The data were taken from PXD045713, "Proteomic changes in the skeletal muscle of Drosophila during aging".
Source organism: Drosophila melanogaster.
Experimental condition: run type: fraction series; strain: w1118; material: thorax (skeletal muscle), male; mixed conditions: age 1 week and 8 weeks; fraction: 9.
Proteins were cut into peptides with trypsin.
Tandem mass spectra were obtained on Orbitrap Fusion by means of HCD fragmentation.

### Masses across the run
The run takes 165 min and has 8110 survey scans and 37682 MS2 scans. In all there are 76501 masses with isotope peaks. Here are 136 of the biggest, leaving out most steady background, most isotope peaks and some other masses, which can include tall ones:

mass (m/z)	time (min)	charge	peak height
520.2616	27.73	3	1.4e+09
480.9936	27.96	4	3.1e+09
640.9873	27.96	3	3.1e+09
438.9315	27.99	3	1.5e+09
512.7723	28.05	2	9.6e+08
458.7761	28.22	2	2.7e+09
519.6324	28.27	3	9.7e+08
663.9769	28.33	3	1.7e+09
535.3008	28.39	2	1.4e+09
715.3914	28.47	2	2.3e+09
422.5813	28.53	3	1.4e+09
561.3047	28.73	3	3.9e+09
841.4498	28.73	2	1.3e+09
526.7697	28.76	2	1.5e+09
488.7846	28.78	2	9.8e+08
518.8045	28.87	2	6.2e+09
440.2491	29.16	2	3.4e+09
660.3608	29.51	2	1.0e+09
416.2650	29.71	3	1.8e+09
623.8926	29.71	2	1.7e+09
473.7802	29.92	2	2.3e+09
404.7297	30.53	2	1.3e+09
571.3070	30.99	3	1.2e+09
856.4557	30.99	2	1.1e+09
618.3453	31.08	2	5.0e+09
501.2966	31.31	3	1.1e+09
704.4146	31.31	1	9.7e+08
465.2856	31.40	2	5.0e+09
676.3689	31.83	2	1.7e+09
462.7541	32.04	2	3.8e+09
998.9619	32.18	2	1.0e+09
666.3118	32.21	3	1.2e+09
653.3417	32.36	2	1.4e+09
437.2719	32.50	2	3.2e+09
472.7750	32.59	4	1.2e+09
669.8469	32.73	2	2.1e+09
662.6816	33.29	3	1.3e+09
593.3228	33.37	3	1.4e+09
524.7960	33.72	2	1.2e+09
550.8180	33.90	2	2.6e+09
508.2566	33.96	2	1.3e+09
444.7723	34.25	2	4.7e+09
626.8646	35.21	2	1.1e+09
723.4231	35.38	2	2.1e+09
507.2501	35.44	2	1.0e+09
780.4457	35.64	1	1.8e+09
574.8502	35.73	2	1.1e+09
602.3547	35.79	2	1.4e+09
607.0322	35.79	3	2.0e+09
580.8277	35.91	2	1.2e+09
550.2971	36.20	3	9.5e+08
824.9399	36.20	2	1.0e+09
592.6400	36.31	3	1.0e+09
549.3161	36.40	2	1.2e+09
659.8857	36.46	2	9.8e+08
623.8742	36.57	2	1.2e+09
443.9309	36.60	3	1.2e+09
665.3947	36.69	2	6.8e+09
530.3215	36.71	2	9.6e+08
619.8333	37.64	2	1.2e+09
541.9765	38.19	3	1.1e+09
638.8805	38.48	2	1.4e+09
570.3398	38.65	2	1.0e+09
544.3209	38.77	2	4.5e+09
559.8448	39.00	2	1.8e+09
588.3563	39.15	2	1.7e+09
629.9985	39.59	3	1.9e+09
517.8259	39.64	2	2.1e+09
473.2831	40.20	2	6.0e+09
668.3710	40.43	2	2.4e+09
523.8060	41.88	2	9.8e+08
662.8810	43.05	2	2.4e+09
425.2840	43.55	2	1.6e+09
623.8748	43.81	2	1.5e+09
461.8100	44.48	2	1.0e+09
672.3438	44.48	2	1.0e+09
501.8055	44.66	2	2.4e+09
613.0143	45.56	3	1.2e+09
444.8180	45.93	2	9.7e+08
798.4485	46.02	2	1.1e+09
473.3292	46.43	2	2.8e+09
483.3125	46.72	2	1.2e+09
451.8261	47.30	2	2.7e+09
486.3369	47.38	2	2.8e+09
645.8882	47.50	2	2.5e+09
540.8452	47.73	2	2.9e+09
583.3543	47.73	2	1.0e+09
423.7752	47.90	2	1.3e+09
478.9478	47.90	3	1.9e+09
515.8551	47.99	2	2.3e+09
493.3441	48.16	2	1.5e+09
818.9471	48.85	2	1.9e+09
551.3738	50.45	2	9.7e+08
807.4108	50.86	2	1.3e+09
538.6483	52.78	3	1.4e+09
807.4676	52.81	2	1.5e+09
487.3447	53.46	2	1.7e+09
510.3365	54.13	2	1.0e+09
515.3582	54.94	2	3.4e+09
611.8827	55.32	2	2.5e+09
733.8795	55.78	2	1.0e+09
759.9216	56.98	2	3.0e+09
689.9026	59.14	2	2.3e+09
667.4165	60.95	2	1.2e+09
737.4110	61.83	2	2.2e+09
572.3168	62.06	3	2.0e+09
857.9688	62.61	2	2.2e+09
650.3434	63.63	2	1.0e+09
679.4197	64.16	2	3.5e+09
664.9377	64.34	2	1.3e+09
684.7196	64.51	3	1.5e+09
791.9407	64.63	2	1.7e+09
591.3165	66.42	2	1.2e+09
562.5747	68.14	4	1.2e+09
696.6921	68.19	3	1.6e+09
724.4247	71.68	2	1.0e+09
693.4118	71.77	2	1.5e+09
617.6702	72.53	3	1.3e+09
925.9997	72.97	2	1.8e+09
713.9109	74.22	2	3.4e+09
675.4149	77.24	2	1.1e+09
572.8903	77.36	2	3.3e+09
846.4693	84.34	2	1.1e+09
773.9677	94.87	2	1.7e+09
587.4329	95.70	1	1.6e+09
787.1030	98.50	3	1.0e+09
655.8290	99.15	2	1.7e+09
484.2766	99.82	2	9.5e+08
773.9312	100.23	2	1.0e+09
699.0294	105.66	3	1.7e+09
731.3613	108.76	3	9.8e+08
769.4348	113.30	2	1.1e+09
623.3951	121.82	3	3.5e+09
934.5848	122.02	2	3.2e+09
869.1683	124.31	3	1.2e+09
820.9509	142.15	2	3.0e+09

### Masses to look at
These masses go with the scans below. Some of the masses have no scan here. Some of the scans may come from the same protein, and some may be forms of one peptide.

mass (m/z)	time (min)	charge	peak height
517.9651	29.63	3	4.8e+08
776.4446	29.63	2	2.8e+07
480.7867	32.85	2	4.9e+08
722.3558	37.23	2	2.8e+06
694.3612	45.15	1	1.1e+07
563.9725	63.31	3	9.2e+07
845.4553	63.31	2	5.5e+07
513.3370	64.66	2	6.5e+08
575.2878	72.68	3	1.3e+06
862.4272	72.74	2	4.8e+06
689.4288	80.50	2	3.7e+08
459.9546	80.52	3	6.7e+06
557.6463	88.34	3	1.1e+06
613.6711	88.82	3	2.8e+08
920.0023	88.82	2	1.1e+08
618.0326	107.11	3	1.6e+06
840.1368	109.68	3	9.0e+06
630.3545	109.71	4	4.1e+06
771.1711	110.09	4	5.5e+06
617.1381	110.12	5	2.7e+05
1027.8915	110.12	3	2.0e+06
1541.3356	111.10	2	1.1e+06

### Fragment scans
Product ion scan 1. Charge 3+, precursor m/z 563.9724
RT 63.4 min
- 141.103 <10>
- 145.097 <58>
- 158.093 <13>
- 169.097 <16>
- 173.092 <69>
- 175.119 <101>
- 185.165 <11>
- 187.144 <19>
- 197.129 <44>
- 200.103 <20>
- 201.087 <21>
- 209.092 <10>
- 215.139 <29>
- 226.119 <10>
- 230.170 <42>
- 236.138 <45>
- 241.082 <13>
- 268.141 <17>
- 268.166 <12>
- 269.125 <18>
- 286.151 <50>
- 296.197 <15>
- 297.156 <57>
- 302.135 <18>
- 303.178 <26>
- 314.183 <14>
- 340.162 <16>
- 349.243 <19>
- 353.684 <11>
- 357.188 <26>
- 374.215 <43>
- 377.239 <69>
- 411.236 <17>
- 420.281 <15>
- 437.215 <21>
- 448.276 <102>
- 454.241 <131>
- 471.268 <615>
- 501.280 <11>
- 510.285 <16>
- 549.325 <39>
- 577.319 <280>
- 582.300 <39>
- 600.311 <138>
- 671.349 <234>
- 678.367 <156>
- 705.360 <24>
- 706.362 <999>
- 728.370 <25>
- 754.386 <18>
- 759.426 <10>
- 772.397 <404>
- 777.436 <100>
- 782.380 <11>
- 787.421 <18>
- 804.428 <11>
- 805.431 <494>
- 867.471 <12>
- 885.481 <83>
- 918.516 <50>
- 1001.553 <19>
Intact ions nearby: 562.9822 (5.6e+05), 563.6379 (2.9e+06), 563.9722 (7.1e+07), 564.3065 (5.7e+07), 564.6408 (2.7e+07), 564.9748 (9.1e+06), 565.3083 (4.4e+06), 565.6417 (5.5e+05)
Identified fragments:
175.119 → y1 +R
303.178 → y2 +Q
374.215 → y3 +A
471.268 → y4 +P
236.138 → y4++
600.311 → y5 +E
671.349 → y6 +A
772.397 → y7 +T
885.481 → y8 +I
377.239 → b1 +[TMT6plex]-F
448.276 → b2 +A
577.319 → b3 +E
706.362 → b4 +E
805.431 → b5 +V
918.516 → b6 +I
158.093 → y1-NH3
286.151 → y2-NH3
357.188 → y3-NH3
454.241 → y4-NH3
582.300 → y5-H2O
754.386 → y7-H2O
867.471 → y8-H2O
787.421 → b5-H2O
1001.553 → b7-H2O
349.243 → a1
420.281 → a2
549.325 → a3
678.367 → a4
777.436 → a5
141.103 → internal PA-CO
145.097 → internal TA-CO
169.097 → internal PA
173.092 → internal TA
187.144 → internal IT-CO
197.129 → internal IT-H2O
200.103 → internal AQ
201.087 → internal AE
215.139 → internal IT
297.156 → internal PAQ
302.135 → internal TAE
230.170 → whole tag
Top candidate: [TMT6plex]-FAEEVITAEPAQR [very high]
Protein: Fatty acid synthase (FASN1, B7Z001)

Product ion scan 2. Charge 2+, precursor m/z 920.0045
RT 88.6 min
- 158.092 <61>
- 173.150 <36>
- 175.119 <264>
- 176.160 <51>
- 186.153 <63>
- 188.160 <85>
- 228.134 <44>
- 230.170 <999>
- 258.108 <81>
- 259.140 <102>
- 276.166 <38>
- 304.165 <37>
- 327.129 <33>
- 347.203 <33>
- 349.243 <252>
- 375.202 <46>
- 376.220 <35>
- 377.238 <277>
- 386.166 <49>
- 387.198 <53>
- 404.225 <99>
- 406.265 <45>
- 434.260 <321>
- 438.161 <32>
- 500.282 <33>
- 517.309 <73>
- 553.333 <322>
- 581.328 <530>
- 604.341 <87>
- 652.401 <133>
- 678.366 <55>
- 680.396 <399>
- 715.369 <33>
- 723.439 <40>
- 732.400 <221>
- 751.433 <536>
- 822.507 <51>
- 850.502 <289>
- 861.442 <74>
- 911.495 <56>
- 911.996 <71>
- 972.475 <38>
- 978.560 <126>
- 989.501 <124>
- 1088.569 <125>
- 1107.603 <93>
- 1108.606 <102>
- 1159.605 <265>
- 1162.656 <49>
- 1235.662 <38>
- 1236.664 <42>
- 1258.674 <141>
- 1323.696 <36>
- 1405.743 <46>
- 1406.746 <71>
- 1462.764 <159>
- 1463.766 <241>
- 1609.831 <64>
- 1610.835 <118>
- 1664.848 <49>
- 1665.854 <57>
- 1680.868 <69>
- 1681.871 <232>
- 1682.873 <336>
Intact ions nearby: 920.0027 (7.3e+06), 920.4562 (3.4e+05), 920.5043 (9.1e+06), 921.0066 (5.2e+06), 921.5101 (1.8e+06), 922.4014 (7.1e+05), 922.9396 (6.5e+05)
Identified fragments:
175.119 → y1 +R
276.166 → y2 +T
347.203 → y3 +A
404.225 → y4 +G
517.309 → y5 +L
604.341 → y6 +S
732.400 → y7 +Q
861.442 → y8 +E
989.501 → y9 +Q
1088.569 → y10 +V
1159.605 → y11 +A
1258.674 → y12 +V
1405.743 → y13 +F
1462.764 → y14 +G
377.238 → b1 +[TMT6plex]-F
434.260 → b2 +G
581.328 → b3 +F
680.396 → b4 +V
751.433 → b5 +A
850.502 → b6 +V
978.560 → b7 +Q
1107.603 → b8 +E
1235.662 → b9 +Q
158.092 → y1-NH3
259.140 → y2-NH3
387.198 → y4-NH3
500.282 → y5-NH3
715.369 → y7-NH3
972.475 → y9-NH3
349.243 → a1
406.265 → a2
553.333 → a3
652.401 → a4
723.439 → a5
822.507 → a6
911.495 → precursor-NH3++
228.134 → internal VQ
258.108 → internal QE
304.165 → internal GFV
375.202 → internal GFVA
386.166 → internal QEQ
230.170 → whole tag
911.996 → precursor-NH3++ 13C
1108.606 → b8 13C
1236.664 → b9 13C
1406.746 → y13 13C
1463.766 → y14 13C
Top candidate: [TMT6plex]-FGFVAVQEQSLGATR [very high]
Protein: Fatty acid synthase (FASN1, B7Z001)

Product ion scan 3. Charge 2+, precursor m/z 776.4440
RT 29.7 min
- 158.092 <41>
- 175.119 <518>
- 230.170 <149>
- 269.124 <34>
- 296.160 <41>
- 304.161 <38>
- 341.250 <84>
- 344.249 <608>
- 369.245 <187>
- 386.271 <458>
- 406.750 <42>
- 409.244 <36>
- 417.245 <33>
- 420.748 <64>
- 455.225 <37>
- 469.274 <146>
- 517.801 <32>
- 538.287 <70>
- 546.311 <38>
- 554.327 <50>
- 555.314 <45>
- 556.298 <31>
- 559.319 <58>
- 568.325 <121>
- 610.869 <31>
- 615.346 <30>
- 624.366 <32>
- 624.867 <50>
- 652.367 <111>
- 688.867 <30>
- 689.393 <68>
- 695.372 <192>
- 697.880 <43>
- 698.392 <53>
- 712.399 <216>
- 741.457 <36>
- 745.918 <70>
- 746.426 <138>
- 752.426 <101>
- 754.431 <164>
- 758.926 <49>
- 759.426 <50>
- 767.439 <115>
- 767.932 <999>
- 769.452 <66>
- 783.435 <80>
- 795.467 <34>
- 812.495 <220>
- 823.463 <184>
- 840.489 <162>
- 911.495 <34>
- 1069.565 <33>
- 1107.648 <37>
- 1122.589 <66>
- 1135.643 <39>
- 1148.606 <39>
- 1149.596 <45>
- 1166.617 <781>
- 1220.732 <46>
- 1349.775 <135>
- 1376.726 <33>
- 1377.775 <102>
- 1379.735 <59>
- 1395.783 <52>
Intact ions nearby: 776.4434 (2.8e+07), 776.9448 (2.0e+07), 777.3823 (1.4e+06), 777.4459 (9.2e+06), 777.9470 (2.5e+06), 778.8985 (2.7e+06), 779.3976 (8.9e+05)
Identified fragments:
175.119 → y1 +R
304.161 → y2 +E
417.245 → y3 +L
615.346 → y5 +PT
712.399 → y6 +P
783.435 → y7 +A
911.495 → y8 +Q
1069.565 → y10 +GT
1166.617 → y11 +P
386.271 → b1 +[TMT6plex]-R
769.452 → b5
840.489 → b6 +A
420.748 → b6++
469.274 → b7++ +P
517.801 → b8++ +P
1135.643 → b9 +T
568.325 → b9++
624.867 → b10++ +L
1377.775 → b11 +E
689.393 → b11++
158.092 → y1-NH3
695.372 → y6-NH3
1148.606 → y11-H2O
1149.596 → y11-NH3
624.366 → b4-NH3
752.426 → b5-NH3
823.463 → b6-NH3
559.319 → b9-H2O++
741.457 → a5
812.495 → a6
1107.648 → a9
1349.775 → a11
767.439 → precursor-H2O++
767.932 → precursor-NH3++
296.160 → internal PPT
409.244 → internal PPTL
455.225 → internal PGTQA
538.287 → internal PPTLE
230.170 → whole tag
Top candidate: [TMT6plex]-RPGTQAPPTLER [very high]
Protein: Fatty acid synthase (FASN1, B7Z001)

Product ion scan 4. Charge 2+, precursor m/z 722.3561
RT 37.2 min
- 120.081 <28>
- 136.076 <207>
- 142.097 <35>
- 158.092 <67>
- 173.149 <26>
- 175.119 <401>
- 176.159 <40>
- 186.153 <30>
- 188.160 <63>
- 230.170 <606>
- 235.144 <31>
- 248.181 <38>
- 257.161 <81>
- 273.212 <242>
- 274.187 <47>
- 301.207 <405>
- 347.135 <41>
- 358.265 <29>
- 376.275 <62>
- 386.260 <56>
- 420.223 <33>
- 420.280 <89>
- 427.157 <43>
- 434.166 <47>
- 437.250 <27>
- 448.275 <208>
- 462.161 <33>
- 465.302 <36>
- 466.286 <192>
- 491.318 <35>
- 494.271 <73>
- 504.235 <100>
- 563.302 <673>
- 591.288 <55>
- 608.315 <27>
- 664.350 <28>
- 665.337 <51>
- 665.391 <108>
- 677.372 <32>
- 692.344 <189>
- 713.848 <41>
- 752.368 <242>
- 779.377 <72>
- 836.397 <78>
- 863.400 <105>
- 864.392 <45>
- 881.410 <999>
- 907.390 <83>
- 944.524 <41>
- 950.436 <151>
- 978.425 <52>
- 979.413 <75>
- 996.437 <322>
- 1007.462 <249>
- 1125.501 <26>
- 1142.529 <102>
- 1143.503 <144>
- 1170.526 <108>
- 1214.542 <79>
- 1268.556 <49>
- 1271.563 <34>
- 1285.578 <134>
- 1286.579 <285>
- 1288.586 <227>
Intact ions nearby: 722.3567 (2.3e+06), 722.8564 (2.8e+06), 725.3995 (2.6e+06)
Identified fragments:
175.119 → y1 +R
274.187 → y2 +V
437.250 → y3 +Y
494.271 → y4 +G
608.315 → y5 +N
665.337 → y6 +G
752.368 → y7 +S
881.410 → y8 +E
996.437 → y9 +D
1143.503 → y10 +F
301.207 → b1 +[TMT6plex]-A
448.275 → b2 +F
563.302 → b3 +D
692.344 → b4 +E
779.377 → b5 +S
836.397 → b6 +G
950.436 → b7 +N
1007.462 → b8 +G
1170.526 → b9 +Y
158.092 → y1-NH3
257.161 → y2-NH3
420.223 → y3-NH3
591.288 → y5-NH3
863.400 → y8-H2O
978.425 → y9-H2O
979.413 → y9-NH3
1125.501 → y10-H2O
273.212 → a1
420.280 → a2
664.350 → a4
1142.529 → a9
713.848 → precursor-NH3++
120.081 → immonium F
136.076 → immonium Y
230.170 → whole tag
Top candidate: [TMT6plex]-AFDESGNGYVR [very high]
Protein: Fatty acid synthase (FASN1, B7Z001)

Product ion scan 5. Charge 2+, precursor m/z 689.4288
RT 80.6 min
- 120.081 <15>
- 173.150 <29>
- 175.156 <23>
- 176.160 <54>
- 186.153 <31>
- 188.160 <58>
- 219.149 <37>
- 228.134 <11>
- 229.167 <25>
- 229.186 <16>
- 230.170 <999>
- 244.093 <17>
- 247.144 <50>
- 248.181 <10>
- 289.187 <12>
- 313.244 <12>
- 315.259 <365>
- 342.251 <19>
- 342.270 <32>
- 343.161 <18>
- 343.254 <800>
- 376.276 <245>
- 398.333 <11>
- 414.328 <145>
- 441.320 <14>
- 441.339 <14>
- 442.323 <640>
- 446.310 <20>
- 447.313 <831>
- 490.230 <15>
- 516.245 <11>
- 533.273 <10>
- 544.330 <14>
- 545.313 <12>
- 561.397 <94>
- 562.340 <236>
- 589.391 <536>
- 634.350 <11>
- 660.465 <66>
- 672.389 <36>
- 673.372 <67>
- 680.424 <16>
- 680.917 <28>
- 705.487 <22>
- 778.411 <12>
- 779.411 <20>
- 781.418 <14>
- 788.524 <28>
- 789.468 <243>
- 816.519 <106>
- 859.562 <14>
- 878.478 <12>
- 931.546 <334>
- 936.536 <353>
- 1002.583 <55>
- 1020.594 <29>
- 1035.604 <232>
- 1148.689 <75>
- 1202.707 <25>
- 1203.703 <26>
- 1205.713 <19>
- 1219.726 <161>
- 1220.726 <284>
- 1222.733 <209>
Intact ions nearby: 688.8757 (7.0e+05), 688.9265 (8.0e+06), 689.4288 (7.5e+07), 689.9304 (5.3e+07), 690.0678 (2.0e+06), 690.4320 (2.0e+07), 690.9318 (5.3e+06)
Identified fragments:
376.276 → y1 +K[TMT6plex]
447.313 → y2 +A
562.340 → y3 +D
789.468 → y5 +VQ
936.536 → y6 +F
1035.604 → y7 +V
343.254 → b1 +[TMT6plex]-L
442.323 → b2 +V
589.391 → b3 +F
816.519 → b5 +VQ
931.546 → b6 +D
1002.583 → b7 +A
544.330 → y3-H2O
545.313 → y3-NH3
672.389 → y4-H2O
673.372 → y4-NH3
315.259 → a1
414.328 → a2
561.397 → a3
788.524 → a5
680.424 → precursor-H2O++
680.917 → precursor-NH3++
219.149 → internal VF-CO
228.134 → internal VQ
244.093 → internal QD
247.144 → internal VF
343.161 → internal VQD
490.230 → internal FVQD
120.081 → immonium F
230.170 → whole tag
Top candidate: [TMT6plex]-LVFVQDAK[TMT6plex] [very high]
Protein: Fatty acid synthase (FASN1, B7Z001)

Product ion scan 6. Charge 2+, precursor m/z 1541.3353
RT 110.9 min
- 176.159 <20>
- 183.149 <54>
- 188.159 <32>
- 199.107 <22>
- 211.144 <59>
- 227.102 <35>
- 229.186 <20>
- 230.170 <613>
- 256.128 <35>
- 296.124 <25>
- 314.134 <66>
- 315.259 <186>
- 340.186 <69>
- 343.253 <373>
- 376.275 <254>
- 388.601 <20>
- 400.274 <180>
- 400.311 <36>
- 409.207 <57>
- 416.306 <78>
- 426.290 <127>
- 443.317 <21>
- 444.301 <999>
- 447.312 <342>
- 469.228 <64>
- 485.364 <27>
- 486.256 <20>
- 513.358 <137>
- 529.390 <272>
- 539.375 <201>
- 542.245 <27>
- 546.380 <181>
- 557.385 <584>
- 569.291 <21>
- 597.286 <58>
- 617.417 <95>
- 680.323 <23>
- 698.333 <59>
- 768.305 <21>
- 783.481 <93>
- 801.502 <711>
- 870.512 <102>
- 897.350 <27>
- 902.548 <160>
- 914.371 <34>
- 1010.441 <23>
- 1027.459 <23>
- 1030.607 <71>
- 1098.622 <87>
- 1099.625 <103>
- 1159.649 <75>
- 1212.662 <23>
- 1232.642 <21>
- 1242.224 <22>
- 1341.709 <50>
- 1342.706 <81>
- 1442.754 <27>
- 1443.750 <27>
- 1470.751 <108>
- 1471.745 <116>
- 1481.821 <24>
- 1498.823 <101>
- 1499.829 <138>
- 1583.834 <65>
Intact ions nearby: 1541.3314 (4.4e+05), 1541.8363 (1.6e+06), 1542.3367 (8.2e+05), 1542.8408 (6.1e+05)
Identified fragments:
376.275 → y1 +K[TMT6plex]
447.312 → y2 +A
546.380 → y3 +V
617.417 → y4 +A
801.502 → y6 +PS
902.548 → y7 +T
1030.607 → y8 +Q
1159.649 → y9 +E
1498.823 → y12 +PLE
343.253 → b1 +[TMT6plex]-I
444.301 → b2 +T
557.385 → b3 +I
783.481 → b5 +PE
870.512 → b6 +S
1098.622 → b8 +ID
1212.662 → b9 +N
1341.709 → b10 +E
1470.751 → b11 +E
1583.834 → b12 +L
426.290 → b2-H2O
539.375 → b3-H2O
315.259 → a1
416.306 → a2
529.390 → a3
1442.754 → a11
183.149 → internal IP-CO
199.107 → internal TP
211.144 → internal IP
227.102 → internal PE
256.128 → internal PSA
296.124 → internal PES-H2O
314.134 → internal PES
340.186 → internal IPE
469.228 → internal EELP
542.245 → internal PESID
597.286 → internal PLEEQ
698.333 → internal PLEEQT
230.170 → whole tag
1099.625 → b8 13C
1342.706 → b10 13C
1443.750 → a11 13C
1471.745 → b11 13C
1499.829 → y12 13C
Top candidate: [TMT6plex]-ITIPESIDNEELPLEEQTPSAVAK[TMT6plex] [very high]
Protein: Fatty acid synthase (FASN1, B7Z001)

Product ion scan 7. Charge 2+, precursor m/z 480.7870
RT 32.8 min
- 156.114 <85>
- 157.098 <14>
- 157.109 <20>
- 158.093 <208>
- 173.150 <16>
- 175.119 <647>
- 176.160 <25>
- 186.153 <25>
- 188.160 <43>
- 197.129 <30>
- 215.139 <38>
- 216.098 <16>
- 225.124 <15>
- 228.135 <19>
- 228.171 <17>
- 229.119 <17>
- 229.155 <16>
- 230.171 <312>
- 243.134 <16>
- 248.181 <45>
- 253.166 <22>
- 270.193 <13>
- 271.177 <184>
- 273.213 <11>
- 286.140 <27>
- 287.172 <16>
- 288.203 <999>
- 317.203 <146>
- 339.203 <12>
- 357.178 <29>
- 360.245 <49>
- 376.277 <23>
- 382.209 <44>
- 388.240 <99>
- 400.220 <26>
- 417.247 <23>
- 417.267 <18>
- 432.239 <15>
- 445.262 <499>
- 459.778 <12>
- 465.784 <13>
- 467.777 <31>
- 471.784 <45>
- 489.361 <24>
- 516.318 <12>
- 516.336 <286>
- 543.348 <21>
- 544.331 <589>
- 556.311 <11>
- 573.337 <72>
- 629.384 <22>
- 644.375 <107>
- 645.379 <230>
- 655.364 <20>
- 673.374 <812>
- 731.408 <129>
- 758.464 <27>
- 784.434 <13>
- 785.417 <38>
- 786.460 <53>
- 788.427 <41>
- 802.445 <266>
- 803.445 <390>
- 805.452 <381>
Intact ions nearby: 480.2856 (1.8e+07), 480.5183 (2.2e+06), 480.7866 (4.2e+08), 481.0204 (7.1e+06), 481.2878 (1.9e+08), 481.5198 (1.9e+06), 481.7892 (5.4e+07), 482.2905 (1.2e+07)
Identified fragments:
175.119 → y1 +R
288.203 → y2 +L
417.247 → y3 +E
516.318 → y4 +V
573.337 → y5 +G
287.172 → y5++
644.375 → y6 +A
317.203 → b1 +[TMT6plex]-S
388.240 → b2 +A
445.262 → b3 +G
544.331 → b4 +V
673.374 → b5 +E
786.460 → b6 +L
157.109 → y1-H2O
158.093 → y1-NH3
270.193 → y2-H2O
271.177 → y2-NH3
400.220 → y3-NH3
556.311 → y5-NH3
655.364 → b5-H2O
360.245 → a2
417.267 → a3
516.336 → a4
645.379 → a5
758.464 → a6
471.784 → precursor-H2O++
157.098 → internal GV
215.139 → internal EL-CO
225.124 → internal EL-H2O
228.135 → internal AGV
229.119 → internal VE
243.134 → internal EL
286.140 → internal GVE
357.178 → internal AGVE
230.171 → whole tag
Top candidate: [TMT6plex]-SAGVELR [very high]
Protein: Fatty acid synthase (FASN1, B7Z001)

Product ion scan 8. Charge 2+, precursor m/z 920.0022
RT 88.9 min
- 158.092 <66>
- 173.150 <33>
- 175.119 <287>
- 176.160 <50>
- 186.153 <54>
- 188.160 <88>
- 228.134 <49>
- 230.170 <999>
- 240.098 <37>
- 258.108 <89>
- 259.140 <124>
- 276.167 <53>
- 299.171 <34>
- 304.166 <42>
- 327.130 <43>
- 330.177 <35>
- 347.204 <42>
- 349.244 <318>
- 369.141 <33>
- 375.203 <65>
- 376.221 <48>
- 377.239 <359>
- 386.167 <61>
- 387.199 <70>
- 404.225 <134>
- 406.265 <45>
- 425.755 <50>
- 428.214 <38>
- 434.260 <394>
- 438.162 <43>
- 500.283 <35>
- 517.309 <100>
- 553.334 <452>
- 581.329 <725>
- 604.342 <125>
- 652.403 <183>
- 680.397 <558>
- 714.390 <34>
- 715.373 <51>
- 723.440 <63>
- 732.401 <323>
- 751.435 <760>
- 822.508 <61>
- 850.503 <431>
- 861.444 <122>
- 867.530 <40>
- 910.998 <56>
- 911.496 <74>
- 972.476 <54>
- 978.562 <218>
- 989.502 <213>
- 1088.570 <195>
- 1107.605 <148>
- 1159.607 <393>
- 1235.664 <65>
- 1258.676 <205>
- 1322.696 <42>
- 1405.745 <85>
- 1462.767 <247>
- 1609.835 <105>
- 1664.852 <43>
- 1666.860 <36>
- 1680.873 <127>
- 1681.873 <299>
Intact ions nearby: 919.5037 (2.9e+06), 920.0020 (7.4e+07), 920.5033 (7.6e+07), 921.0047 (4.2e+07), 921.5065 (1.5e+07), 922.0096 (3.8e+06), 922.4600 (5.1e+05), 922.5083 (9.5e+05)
Same precursor as scan 2 and at about the same time. Recurring here: that scan's y7, y8, y9, y10, y11, y12, y13 and y14.
Identified fragments:
175.119 → y1 +R
276.167 → y2 +T
347.204 → y3 +A
404.225 → y4 +G
517.309 → y5 +L
604.342 → y6 +S
732.401 → y7 +Q
861.444 → y8 +E
989.502 → y9 +Q
1088.570 → y10 +V
1159.607 → y11 +A
1258.676 → y12 +V
1405.745 → y13 +F
1462.767 → y14 +G
377.239 → b1 +[TMT6plex]-F
434.260 → b2 +G
581.329 → b3 +F
680.397 → b4 +V
751.435 → b5 +A
850.503 → b6 +V
978.562 → b7 +Q
1107.605 → b8 +E
1235.664 → b9 +Q
1322.696 → b10 +S
158.092 → y1-NH3
259.140 → y2-NH3
330.177 → y3-NH3
387.199 → y4-NH3
500.283 → y5-NH3
714.390 → y7-H2O
715.373 → y7-NH3
972.476 → y9-NH3
349.244 → a1
406.265 → a2
553.334 → a3
652.403 → a4
723.440 → a5
822.508 → a6
910.998 → precursor-H2O++
911.496 → precursor-NH3++
228.134 → internal VQ
240.098 → internal QE-H2O
258.108 → internal QE
299.171 → internal AVQ
304.166 → internal GFV
375.203 → internal GFVA
386.167 → internal QEQ
428.214 → internal AVQE
230.170 → whole tag
Top candidate: [TMT6plex]-FGFVAVQEQSLGATR [very high]
Protein: Fatty acid synthase (FASN1, B7Z001)

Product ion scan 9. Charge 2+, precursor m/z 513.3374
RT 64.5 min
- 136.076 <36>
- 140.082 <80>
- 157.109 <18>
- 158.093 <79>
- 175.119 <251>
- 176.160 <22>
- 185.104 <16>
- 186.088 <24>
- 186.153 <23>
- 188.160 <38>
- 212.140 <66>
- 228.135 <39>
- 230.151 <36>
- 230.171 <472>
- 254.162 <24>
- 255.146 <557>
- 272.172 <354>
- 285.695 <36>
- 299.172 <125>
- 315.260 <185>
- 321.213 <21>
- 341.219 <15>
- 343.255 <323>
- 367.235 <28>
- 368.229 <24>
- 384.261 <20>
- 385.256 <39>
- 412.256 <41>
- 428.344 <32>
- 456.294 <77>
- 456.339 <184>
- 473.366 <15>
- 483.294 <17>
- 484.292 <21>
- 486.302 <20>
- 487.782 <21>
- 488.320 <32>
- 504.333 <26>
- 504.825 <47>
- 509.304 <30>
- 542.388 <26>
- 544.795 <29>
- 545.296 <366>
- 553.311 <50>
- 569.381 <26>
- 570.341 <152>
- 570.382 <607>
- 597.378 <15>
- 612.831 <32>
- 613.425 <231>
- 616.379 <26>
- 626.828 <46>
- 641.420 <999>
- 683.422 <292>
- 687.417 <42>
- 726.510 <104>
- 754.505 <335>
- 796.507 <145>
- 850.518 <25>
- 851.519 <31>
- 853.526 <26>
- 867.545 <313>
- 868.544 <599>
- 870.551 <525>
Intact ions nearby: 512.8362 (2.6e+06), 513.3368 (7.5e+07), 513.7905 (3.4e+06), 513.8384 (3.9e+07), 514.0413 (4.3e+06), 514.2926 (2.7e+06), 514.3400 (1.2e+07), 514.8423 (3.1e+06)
Identified fragments:
175.119 → y1 +R
272.172 → y2 +P
385.256 → y3 +I
456.294 → y4 +A
570.341 → y5 +N
683.422 → y6 +I
343.255 → b1 +[TMT6plex]-L
456.339 → b2 +I
570.382 → b3 +N
641.420 → b4 +A
754.505 → b5 +I
157.109 → y1-H2O
158.093 → y1-NH3
254.162 → y2-H2O
255.146 → y2-NH3
368.229 → y3-NH3
553.311 → y5-NH3
315.260 → a1
428.344 → a2
542.388 → a3
613.425 → a4
726.510 → a5
504.333 → precursor-H2O++
504.825 → precursor-NH3++
186.088 → internal NA
228.135 → internal IN
299.172 → internal INA
412.256 → internal INAI
230.171 → whole tag
Top candidate: [TMT6plex]-LINAIPR [very high]
Protein: Fatty acid synthase (FASN1, B7Z001)

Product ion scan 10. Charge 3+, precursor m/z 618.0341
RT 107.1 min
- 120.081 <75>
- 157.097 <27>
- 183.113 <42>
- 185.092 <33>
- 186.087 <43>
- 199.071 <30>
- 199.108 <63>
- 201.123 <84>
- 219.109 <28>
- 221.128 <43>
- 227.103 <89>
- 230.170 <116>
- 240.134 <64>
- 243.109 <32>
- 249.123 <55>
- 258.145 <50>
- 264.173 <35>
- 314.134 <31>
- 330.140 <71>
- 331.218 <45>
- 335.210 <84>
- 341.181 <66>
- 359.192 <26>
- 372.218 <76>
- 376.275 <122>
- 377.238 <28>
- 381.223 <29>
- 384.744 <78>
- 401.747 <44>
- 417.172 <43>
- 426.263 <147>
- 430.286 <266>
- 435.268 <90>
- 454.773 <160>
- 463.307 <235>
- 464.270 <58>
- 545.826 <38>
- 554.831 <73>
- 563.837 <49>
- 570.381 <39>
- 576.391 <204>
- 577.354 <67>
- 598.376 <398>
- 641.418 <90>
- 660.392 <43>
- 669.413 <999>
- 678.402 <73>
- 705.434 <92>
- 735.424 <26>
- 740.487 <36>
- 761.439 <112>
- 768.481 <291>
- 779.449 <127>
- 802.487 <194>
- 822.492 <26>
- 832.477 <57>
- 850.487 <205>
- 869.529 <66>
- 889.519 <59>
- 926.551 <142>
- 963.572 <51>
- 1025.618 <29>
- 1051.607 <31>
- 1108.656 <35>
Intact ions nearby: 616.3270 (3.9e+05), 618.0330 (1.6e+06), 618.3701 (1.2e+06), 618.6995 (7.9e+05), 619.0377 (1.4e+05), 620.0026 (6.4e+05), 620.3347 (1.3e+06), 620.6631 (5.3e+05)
Identified fragments:
376.275 → y1 +K[TMT6plex]
463.307 → y2 +S
576.391 → y3 +L
705.434 → y4 +E
802.487 → y5 +P
401.747 → y5++
889.519 → y6 +S
377.238 → b1 +[TMT6plex]-F
464.270 → b2 +S
577.354 → b3 +L
678.402 → b4 +T
779.449 → b5 +T
850.487 → b6 +A
963.572 → b7 +I
660.392 → b4-H2O
761.439 → b5-H2O
832.477 → b6-H2O
822.492 → a6
926.551 → precursor++
314.134 → internal SPE
120.081 → immonium F
230.170 → whole tag
Top candidate: [TMT6plex]-FSLTTAISPELSK[TMT6plex] [very high]
Protein: Integrator complex subunit 10 (IntS10, Q9VZM7)

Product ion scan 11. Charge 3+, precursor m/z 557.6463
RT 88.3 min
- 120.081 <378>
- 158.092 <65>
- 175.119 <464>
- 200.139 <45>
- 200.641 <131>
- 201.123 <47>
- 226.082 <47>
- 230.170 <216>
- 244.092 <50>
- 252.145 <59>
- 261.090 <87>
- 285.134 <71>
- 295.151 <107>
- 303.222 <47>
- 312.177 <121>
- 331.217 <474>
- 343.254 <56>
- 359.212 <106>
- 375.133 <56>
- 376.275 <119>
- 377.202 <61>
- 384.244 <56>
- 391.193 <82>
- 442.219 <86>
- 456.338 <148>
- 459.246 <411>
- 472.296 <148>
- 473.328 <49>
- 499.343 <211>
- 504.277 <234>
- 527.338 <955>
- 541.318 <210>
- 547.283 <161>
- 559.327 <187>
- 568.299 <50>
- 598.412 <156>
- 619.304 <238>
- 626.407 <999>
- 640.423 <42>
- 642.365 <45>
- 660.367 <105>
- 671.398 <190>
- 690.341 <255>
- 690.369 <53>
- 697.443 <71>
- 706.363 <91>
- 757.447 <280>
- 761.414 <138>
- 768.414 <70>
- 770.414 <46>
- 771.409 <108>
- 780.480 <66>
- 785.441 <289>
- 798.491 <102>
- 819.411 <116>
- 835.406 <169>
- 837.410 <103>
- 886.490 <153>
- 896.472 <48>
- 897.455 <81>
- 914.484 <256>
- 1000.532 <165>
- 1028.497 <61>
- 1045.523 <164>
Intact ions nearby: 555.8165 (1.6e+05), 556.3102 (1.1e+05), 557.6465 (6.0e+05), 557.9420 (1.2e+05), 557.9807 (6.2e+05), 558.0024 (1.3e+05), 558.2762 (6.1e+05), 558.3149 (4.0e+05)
Identified fragments:
175.119 → y1 +R
312.177 → y2 +H
459.246 → y3 +F
671.398 → y5 +LV
785.441 → y6 +N
914.484 → y7 +E
1045.523 → y8 +M
331.217 → b1 +[TMT6plex]-T
527.338 → b3 +PV
626.407 → b4 +V
757.447 → b5 +M
886.490 → b6 +E
1000.532 → b7 +N
158.092 → y1-NH3
295.151 → y2-NH3
442.219 → y3-NH3
768.414 → y6-NH3
896.472 → y7-H2O
897.455 → y7-NH3
1028.497 → y8-NH3
303.222 → a1
499.343 → a3
598.412 → a4
226.082 → internal EN-H2O
244.092 → internal EN
261.090 → internal ME
285.134 → internal FH
375.133 → internal MEN
120.081 → immonium F
230.170 → whole tag
Top candidate: [TMT6plex]-TPVVMENLVFHR [very high]
Protein: Fatty acid synthase (FASN1, B7Z001)
Looks chimeric with: [TMT6plex]-ELSM[Oxidation]EFADITDR/3 at m/z 557.94, with y3 391.193, b2 472.296, y4 504.277, b3 559.327, y5 619.304, y6 690.341, b4 706.363, b5 835.406, y7 837.410

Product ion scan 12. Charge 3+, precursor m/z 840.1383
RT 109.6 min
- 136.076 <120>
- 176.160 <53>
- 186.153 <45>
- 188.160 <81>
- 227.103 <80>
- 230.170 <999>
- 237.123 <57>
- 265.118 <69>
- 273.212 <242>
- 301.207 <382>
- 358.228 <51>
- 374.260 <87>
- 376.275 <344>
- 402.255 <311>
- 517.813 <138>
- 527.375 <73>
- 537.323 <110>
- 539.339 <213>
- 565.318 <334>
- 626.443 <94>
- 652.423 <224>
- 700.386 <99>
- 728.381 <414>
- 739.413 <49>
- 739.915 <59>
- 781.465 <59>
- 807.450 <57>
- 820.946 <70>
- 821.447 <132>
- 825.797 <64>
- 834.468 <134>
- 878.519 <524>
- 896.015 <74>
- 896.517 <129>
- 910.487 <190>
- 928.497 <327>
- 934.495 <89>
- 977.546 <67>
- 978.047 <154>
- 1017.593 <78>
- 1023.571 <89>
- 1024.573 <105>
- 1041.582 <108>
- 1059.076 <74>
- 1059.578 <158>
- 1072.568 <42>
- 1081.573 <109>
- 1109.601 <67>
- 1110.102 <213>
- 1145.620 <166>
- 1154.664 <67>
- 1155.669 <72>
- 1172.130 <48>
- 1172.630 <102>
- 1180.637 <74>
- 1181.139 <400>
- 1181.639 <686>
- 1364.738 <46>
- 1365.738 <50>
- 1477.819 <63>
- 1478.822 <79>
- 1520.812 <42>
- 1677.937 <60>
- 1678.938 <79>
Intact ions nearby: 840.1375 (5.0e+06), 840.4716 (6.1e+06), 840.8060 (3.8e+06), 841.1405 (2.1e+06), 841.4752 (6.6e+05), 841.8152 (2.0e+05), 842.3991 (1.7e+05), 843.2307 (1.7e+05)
Identified fragments:
376.275 → y1 +K[TMT6plex]
539.339 → y2 +Y
652.423 → y3 +L
781.465 → y4 +E
878.519 → y5 +P
517.813 → y6++ +R
1364.738 → y9 +NSE
1477.819 → y10 +L
739.413 → y10++
1677.937 → y12 +SI
896.015 → y13++ +L
977.546 → y14++ +Y
1059.076 → y15++ +Y
1109.601 → y16++ +T
301.207 → b1 +[TMT6plex]-A
402.255 → b2 +T
565.318 → b3 +Y
728.381 → b4 +Y
928.497 → b6 +LS
1041.582 → b7 +I
1154.664 → b8 +L
820.946 → b12++
1017.593 → y6-NH3
910.487 → b6-H2O
1023.571 → b7-H2O
273.212 → a1
374.260 → a2
537.323 → a3
700.386 → a4
834.468 → precursor-NH3+++
227.103 → internal PE
237.123 → internal TY-CO
265.118 → internal TY
136.076 → immonium Y
230.170 → whole tag
739.915 → y10++ 13C
821.447 → b12++ 13C
896.517 → y13++ 13C
978.047 → y14++ 13C
1024.573 → b7-H2O 13C
1059.578 → y15++ 13C
1155.669 → b8 13C
1365.738 → y9 13C
1478.822 → y10 13C
1678.938 → y12 13C
Top candidate: [TMT6plex]-ATYYLSILNSERPELYK[TMT6plex] [very high]
Protein: Coatomer subunit gamma (gammaCOP, Q8I0G5)

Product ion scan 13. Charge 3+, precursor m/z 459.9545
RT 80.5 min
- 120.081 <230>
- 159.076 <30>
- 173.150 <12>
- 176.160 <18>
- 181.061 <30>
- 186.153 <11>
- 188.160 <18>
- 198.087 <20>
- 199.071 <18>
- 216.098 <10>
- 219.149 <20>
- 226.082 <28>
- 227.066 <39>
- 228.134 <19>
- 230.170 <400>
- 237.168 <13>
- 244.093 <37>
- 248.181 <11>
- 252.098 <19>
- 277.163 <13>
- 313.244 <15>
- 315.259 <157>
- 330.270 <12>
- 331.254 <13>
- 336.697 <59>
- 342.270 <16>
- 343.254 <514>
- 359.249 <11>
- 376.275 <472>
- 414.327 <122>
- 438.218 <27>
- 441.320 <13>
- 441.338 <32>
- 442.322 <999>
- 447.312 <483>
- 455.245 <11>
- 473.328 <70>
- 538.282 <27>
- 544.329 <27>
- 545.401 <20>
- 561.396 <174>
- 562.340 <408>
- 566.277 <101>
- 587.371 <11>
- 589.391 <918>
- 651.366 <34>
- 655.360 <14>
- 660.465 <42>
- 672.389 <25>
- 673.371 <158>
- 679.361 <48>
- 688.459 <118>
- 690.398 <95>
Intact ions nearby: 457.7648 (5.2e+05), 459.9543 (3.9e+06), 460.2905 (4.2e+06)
Same neutral mass as scan 5, in a different charge state and at about the same time. The peaks in common include that scan's b1, b2, b3, y1, y2 and y3.
Identified fragments:
376.275 → y1 +K[TMT6plex]
447.312 → y2 +A
562.340 → y3 +D
690.398 → y4 +Q
343.254 → b1 +[TMT6plex]-L
442.322 → b2 +V
589.391 → b3 +F
688.459 → b4 +V
359.249 → y1-NH3
544.329 → y3-H2O
672.389 → y4-H2O
673.371 → y4-NH3
336.697 → y4-H2O++
315.259 → a1
414.327 → a2
561.396 → a3
660.465 → a4
216.098 → internal QD-CO
228.134 → internal VQ
244.093 → internal QD
120.081 → immonium F
230.170 → whole tag
Top candidate: [TMT6plex]-LVFVQDAK[TMT6plex] [very high]
Protein: Fatty acid synthase (FASN1, B7Z001)

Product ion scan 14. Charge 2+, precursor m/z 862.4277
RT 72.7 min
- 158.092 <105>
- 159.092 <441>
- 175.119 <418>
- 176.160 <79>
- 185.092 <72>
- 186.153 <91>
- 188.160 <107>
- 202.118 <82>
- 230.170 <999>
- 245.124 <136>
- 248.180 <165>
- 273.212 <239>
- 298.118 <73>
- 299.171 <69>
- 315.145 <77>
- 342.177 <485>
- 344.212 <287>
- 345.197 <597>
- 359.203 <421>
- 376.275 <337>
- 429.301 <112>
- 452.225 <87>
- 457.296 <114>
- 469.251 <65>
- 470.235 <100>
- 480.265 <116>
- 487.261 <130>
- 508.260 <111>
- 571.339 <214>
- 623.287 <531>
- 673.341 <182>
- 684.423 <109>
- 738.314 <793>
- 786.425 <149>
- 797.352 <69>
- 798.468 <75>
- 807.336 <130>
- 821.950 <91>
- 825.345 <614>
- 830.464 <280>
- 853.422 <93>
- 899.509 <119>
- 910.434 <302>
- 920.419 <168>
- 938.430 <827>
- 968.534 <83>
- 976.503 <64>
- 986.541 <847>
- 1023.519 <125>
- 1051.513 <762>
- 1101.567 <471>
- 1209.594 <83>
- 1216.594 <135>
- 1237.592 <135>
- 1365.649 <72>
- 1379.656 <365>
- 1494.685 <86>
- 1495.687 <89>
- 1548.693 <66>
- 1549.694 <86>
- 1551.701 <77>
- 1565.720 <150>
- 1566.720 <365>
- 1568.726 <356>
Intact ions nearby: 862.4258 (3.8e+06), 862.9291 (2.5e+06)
Identified fragments:
175.119 → y1 +R
359.203 → y3 +PS
487.261 → y4 +Q
673.341 → y5 +W
786.425 → y6 +L
899.509 → y7 +L
986.541 → y8 +S
1101.567 → y9 +D
1216.594 → y10 +D
1379.656 → y11 +Y
345.197 → b1 +[TMT6plex]-D
508.260 → b2 +Y
623.287 → b3 +D
738.314 → b4 +D
825.345 → b5 +S
938.430 → b6 +L
1051.513 → b7 +L
1237.592 → b8 +W
1365.649 → b9 +Q
158.092 → y1-NH3
245.124 → y2-NH3
342.177 → y3-NH3
469.251 → y4-H2O
470.235 → y4-NH3
968.534 → y8-H2O
807.336 → b5-H2O
920.419 → b6-H2O
480.265 → a2
797.352 → a5
910.434 → a6
1023.519 → a7
1209.594 → a8
853.422 → precursor-H2O++
185.092 → internal PS
315.145 → internal WQ
159.092 → immonium W
230.170 → whole tag
Top candidate: [TMT6plex]-DYDDSLLWQPSR [very high]
Protein: DnaJ-like protein 60 (DnaJ-60, P92029)

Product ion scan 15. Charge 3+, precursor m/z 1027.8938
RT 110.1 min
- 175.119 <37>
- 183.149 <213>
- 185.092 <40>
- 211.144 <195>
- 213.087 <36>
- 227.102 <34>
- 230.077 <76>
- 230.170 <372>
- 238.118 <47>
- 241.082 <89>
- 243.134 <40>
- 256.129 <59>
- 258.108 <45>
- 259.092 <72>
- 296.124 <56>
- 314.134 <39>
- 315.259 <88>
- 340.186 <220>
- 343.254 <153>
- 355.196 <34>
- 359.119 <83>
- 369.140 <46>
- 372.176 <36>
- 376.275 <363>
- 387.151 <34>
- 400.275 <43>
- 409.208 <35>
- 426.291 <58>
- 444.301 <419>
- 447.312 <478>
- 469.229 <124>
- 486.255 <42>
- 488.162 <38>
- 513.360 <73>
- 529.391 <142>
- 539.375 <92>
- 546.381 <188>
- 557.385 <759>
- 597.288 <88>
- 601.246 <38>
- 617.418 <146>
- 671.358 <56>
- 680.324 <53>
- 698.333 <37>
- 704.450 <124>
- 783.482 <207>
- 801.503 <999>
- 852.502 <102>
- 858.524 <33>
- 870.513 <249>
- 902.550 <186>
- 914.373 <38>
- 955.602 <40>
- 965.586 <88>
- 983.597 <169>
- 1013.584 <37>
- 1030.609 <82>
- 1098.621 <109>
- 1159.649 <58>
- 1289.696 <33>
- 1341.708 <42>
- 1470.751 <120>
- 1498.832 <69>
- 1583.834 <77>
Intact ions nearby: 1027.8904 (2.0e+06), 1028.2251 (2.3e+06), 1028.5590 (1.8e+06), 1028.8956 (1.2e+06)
The same neutral mass as scan 6, in a different charge state. Recurring here: that scan's y2, y3, y4, y6, y7, y8, y9 and y12.
Identified fragments:
376.275 → y1 +K[TMT6plex]
447.312 → y2 +A
546.381 → y3 +V
617.418 → y4 +A
704.450 → y5 +S
801.503 → y6 +P
902.550 → y7 +T
1030.609 → y8 +Q
1159.649 → y9 +E
1498.832 → y12 +PLE
343.254 → b1 +[TMT6plex]-I
444.301 → b2 +T
557.385 → b3 +I
783.482 → b5 +PE
870.513 → b6 +S
983.597 → b7 +I
1098.621 → b8 +D
1341.708 → b10 +NE
1470.751 → b11 +E
1583.834 → b12 +L
1013.584 → y8-NH3
426.291 → b2-H2O
539.375 → b3-H2O
852.502 → b6-H2O
965.586 → b7-H2O
315.259 → a1
529.391 → a3
955.602 → a7
183.149 → internal IP-CO
185.092 → internal PS
211.144 → internal IP
227.102 → internal PE
230.077 → internal DN
238.118 → internal PSA-H2O
241.082 → internal EE-H2O
243.134 → internal EL
256.129 → internal PSA
258.108 → internal EQ
259.092 → internal EE
296.124 → internal PES-H2O
314.134 → internal PES
340.186 → internal IPE
355.196 → internal PSAV
359.119 → internal DNE
369.140 → internal EEQ-H2O
372.176 → internal EEL
387.151 → internal EEQ
469.229 → internal EELP
488.162 → internal DNEE
597.288 → internal PLEEQ
698.333 → internal PLEEQT
230.170 → whole tag
Top candidate: [TMT6plex]-ITIPESIDNEELPLEEQTPSAVAK[TMT6plex] [very high]
Protein: Fatty acid synthase (FASN1, B7Z001)

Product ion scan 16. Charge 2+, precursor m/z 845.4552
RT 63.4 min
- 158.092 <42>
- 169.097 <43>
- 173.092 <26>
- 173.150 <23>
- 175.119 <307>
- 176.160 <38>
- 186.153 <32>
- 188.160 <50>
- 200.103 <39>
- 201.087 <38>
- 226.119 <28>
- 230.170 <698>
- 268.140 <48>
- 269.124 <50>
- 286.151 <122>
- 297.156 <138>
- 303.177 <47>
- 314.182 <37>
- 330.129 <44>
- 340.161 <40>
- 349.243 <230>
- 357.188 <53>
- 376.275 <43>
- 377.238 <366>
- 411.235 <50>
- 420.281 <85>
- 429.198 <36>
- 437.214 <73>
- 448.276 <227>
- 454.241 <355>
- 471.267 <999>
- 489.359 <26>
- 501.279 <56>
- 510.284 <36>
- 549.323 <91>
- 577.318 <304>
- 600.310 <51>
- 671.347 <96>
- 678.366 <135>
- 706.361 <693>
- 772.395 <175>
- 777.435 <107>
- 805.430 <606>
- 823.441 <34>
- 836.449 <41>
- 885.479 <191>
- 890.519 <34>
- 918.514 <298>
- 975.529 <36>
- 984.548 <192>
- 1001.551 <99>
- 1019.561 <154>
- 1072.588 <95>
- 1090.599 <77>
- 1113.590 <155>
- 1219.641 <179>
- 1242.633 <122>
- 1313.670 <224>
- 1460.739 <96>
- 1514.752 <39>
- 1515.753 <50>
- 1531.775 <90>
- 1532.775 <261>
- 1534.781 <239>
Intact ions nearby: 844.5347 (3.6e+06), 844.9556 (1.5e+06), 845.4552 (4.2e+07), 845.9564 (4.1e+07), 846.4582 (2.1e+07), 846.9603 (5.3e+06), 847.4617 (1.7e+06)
The same neutral mass as scan 1, in a different charge state and at about the same time. Recurring here: that scan's b6, y1, y2, y4, y5, y6, y7 and y8.
Identified fragments:
175.119 → y1 +R
303.177 → y2 +Q
471.267 → y4 +PA
600.310 → y5 +E
671.347 → y6 +A
772.395 → y7 +T
885.479 → y8 +I
984.548 → y9 +V
1113.590 → y10 +E
1242.633 → y11 +E
1313.670 → y12 +A
377.238 → b1 +[TMT6plex]-F
448.276 → b2 +A
577.318 → b3 +E
706.361 → b4 +E
805.430 → b5 +V
918.514 → b6 +I
1019.561 → b7 +T
1090.599 → b8 +A
1219.641 → b9 +E
158.092 → y1-NH3
286.151 → y2-NH3
357.188 → y3-NH3
454.241 → y4-NH3
1001.551 → b7-H2O
1072.588 → b8-H2O
349.243 → a1
420.281 → a2
549.323 → a3
678.366 → a4
777.435 → a5
890.519 → a6
836.449 → precursor-H2O++
169.097 → internal PA
173.092 → internal TA
200.103 → internal AQ
201.087 → internal AE
297.156 → internal PAQ
330.129 → internal AEE
429.198 → internal AEEV
230.170 → whole tag
Top candidate: [TMT6plex]-FAEEVITAEPAQR [very high]
Protein: Fatty acid synthase (FASN1, B7Z001)

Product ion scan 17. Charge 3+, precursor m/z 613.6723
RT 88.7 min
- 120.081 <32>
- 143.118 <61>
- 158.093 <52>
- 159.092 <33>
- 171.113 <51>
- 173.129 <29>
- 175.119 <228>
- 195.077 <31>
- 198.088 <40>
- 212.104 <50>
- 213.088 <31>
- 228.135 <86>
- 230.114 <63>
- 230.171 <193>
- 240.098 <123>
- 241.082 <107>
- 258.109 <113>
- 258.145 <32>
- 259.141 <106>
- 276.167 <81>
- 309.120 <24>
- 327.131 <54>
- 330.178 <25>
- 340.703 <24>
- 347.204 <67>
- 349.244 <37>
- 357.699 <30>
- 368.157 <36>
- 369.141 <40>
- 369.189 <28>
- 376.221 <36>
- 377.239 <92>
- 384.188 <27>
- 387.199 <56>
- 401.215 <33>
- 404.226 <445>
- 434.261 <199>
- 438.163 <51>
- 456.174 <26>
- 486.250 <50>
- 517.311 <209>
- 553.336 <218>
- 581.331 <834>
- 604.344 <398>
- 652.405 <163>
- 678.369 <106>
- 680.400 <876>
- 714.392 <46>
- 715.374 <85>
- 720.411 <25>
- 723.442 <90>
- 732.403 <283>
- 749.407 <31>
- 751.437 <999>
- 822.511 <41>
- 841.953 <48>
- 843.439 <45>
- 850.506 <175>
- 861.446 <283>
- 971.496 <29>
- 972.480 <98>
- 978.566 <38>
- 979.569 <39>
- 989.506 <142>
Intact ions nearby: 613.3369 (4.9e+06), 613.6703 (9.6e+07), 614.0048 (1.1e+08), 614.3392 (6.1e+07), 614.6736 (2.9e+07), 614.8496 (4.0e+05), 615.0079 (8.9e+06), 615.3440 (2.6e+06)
The same neutral mass as scan 2, at another charge and at about the same time. Recurring here: scan 2's y2, y3, y4, y5, y6, y7, y8 and y9.
Identified fragments:
175.119 → y1 +R
276.167 → y2 +T
347.204 → y3 +A
404.226 → y4 +G
517.311 → y5 +L
604.344 → y6 +S
732.403 → y7 +Q
861.446 → y8 +E
989.506 → y9 +Q
377.239 → b1 +[TMT6plex]-F
434.261 → b2 +G
581.331 → b3 +F
680.400 → b4 +V
751.437 → b5 +A
850.506 → b6 +V
978.566 → b7 +Q
158.093 → y1-NH3
259.141 → y2-NH3
330.178 → y3-NH3
387.199 → y4-NH3
714.392 → y7-H2O
715.374 → y7-NH3
357.699 → y7-H2O++
843.439 → y8-H2O
971.496 → y9-H2O
972.480 → y9-NH3
486.250 → y9-H2O++
349.244 → a1
553.336 → a3
652.405 → a4
723.442 → a5
822.511 → a6
143.118 → internal VA-CO
171.113 → internal VA
212.104 → internal GAT-H2O
228.135 → internal VQ
230.114 → internal GAT
240.098 → internal QE-H2O
258.109 → internal QE
258.145 → internal SLG
120.081 → immonium F
230.171 → whole tag
979.569 → b7 13C
Top candidate: [TMT6plex]-FGFVAVQEQSLGATR [very high]
Protein: Fatty acid synthase (FASN1, B7Z001)

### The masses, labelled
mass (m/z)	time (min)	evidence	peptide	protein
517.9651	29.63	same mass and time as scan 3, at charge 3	[TMT6plex]-RPGTQAPPTLER	FASN1
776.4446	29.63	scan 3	[TMT6plex]-RPGTQAPPTLER	FASN1
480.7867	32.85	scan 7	[TMT6plex]-SAGVELR	FASN1
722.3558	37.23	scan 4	[TMT6plex]-AFDESGNGYVR	FASN1
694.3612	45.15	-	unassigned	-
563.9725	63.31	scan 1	[TMT6plex]-FAEEVITAEPAQR	FASN1
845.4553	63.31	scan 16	[TMT6plex]-FAEEVITAEPAQR	FASN1
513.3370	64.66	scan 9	[TMT6plex]-LINAIPR	FASN1
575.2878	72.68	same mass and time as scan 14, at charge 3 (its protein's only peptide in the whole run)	[TMT6plex]-DYDDSLLWQPSR	DnaJ-60 (rests on one peptide)
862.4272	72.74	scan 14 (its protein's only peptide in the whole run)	[TMT6plex]-DYDDSLLWQPSR	DnaJ-60 (rests on one peptide)
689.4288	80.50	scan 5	[TMT6plex]-LVFVQDAK[TMT6plex]	FASN1
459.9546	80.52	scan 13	[TMT6plex]-LVFVQDAK[TMT6plex]	FASN1
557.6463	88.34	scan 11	[TMT6plex]-TPVVMENLVFHR	FASN1
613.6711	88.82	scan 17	[TMT6plex]-FGFVAVQEQSLGATR	FASN1
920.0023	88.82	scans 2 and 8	[TMT6plex]-FGFVAVQEQSLGATR	FASN1
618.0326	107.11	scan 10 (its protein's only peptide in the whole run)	[TMT6plex]-FSLTTAISPELSK[TMT6plex]	IntS10 (rests on one peptide)
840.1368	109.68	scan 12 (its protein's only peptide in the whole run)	[TMT6plex]-ATYYLSILNSERPELYK[TMT6plex]	gammaCOP (rests on one peptide)
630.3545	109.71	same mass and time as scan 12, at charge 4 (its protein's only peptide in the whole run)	[TMT6plex]-ATYYLSILNSERPELYK[TMT6plex]	gammaCOP (rests on one peptide)
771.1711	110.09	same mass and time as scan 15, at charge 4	[TMT6plex]-ITIPESIDNEELPLEEQTPSAVAK[TMT6plex]	FASN1
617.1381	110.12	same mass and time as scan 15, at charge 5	[TMT6plex]-ITIPESIDNEELPLEEQTPSAVAK[TMT6plex]	FASN1
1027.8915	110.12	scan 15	[TMT6plex]-ITIPESIDNEELPLEEQTPSAVAK[TMT6plex]	FASN1
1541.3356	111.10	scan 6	[TMT6plex]-ITIPESIDNEELPLEEQTPSAVAK[TMT6plex]	FASN1

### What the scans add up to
- Scans 1, 2, 3, 4, 5, 6, 7, 8, 9, 11, 13, 15, 16 and 17: 9 peptides of Fatty acid synthase (FASN1, B7Z001). These scans cover residues 107-119, 354-364, 1045-1056, 1093-1116, 1225-1231, 1241-1252, 1413-1427, 1503-1510 and 1901-1907 of its 2540 residues.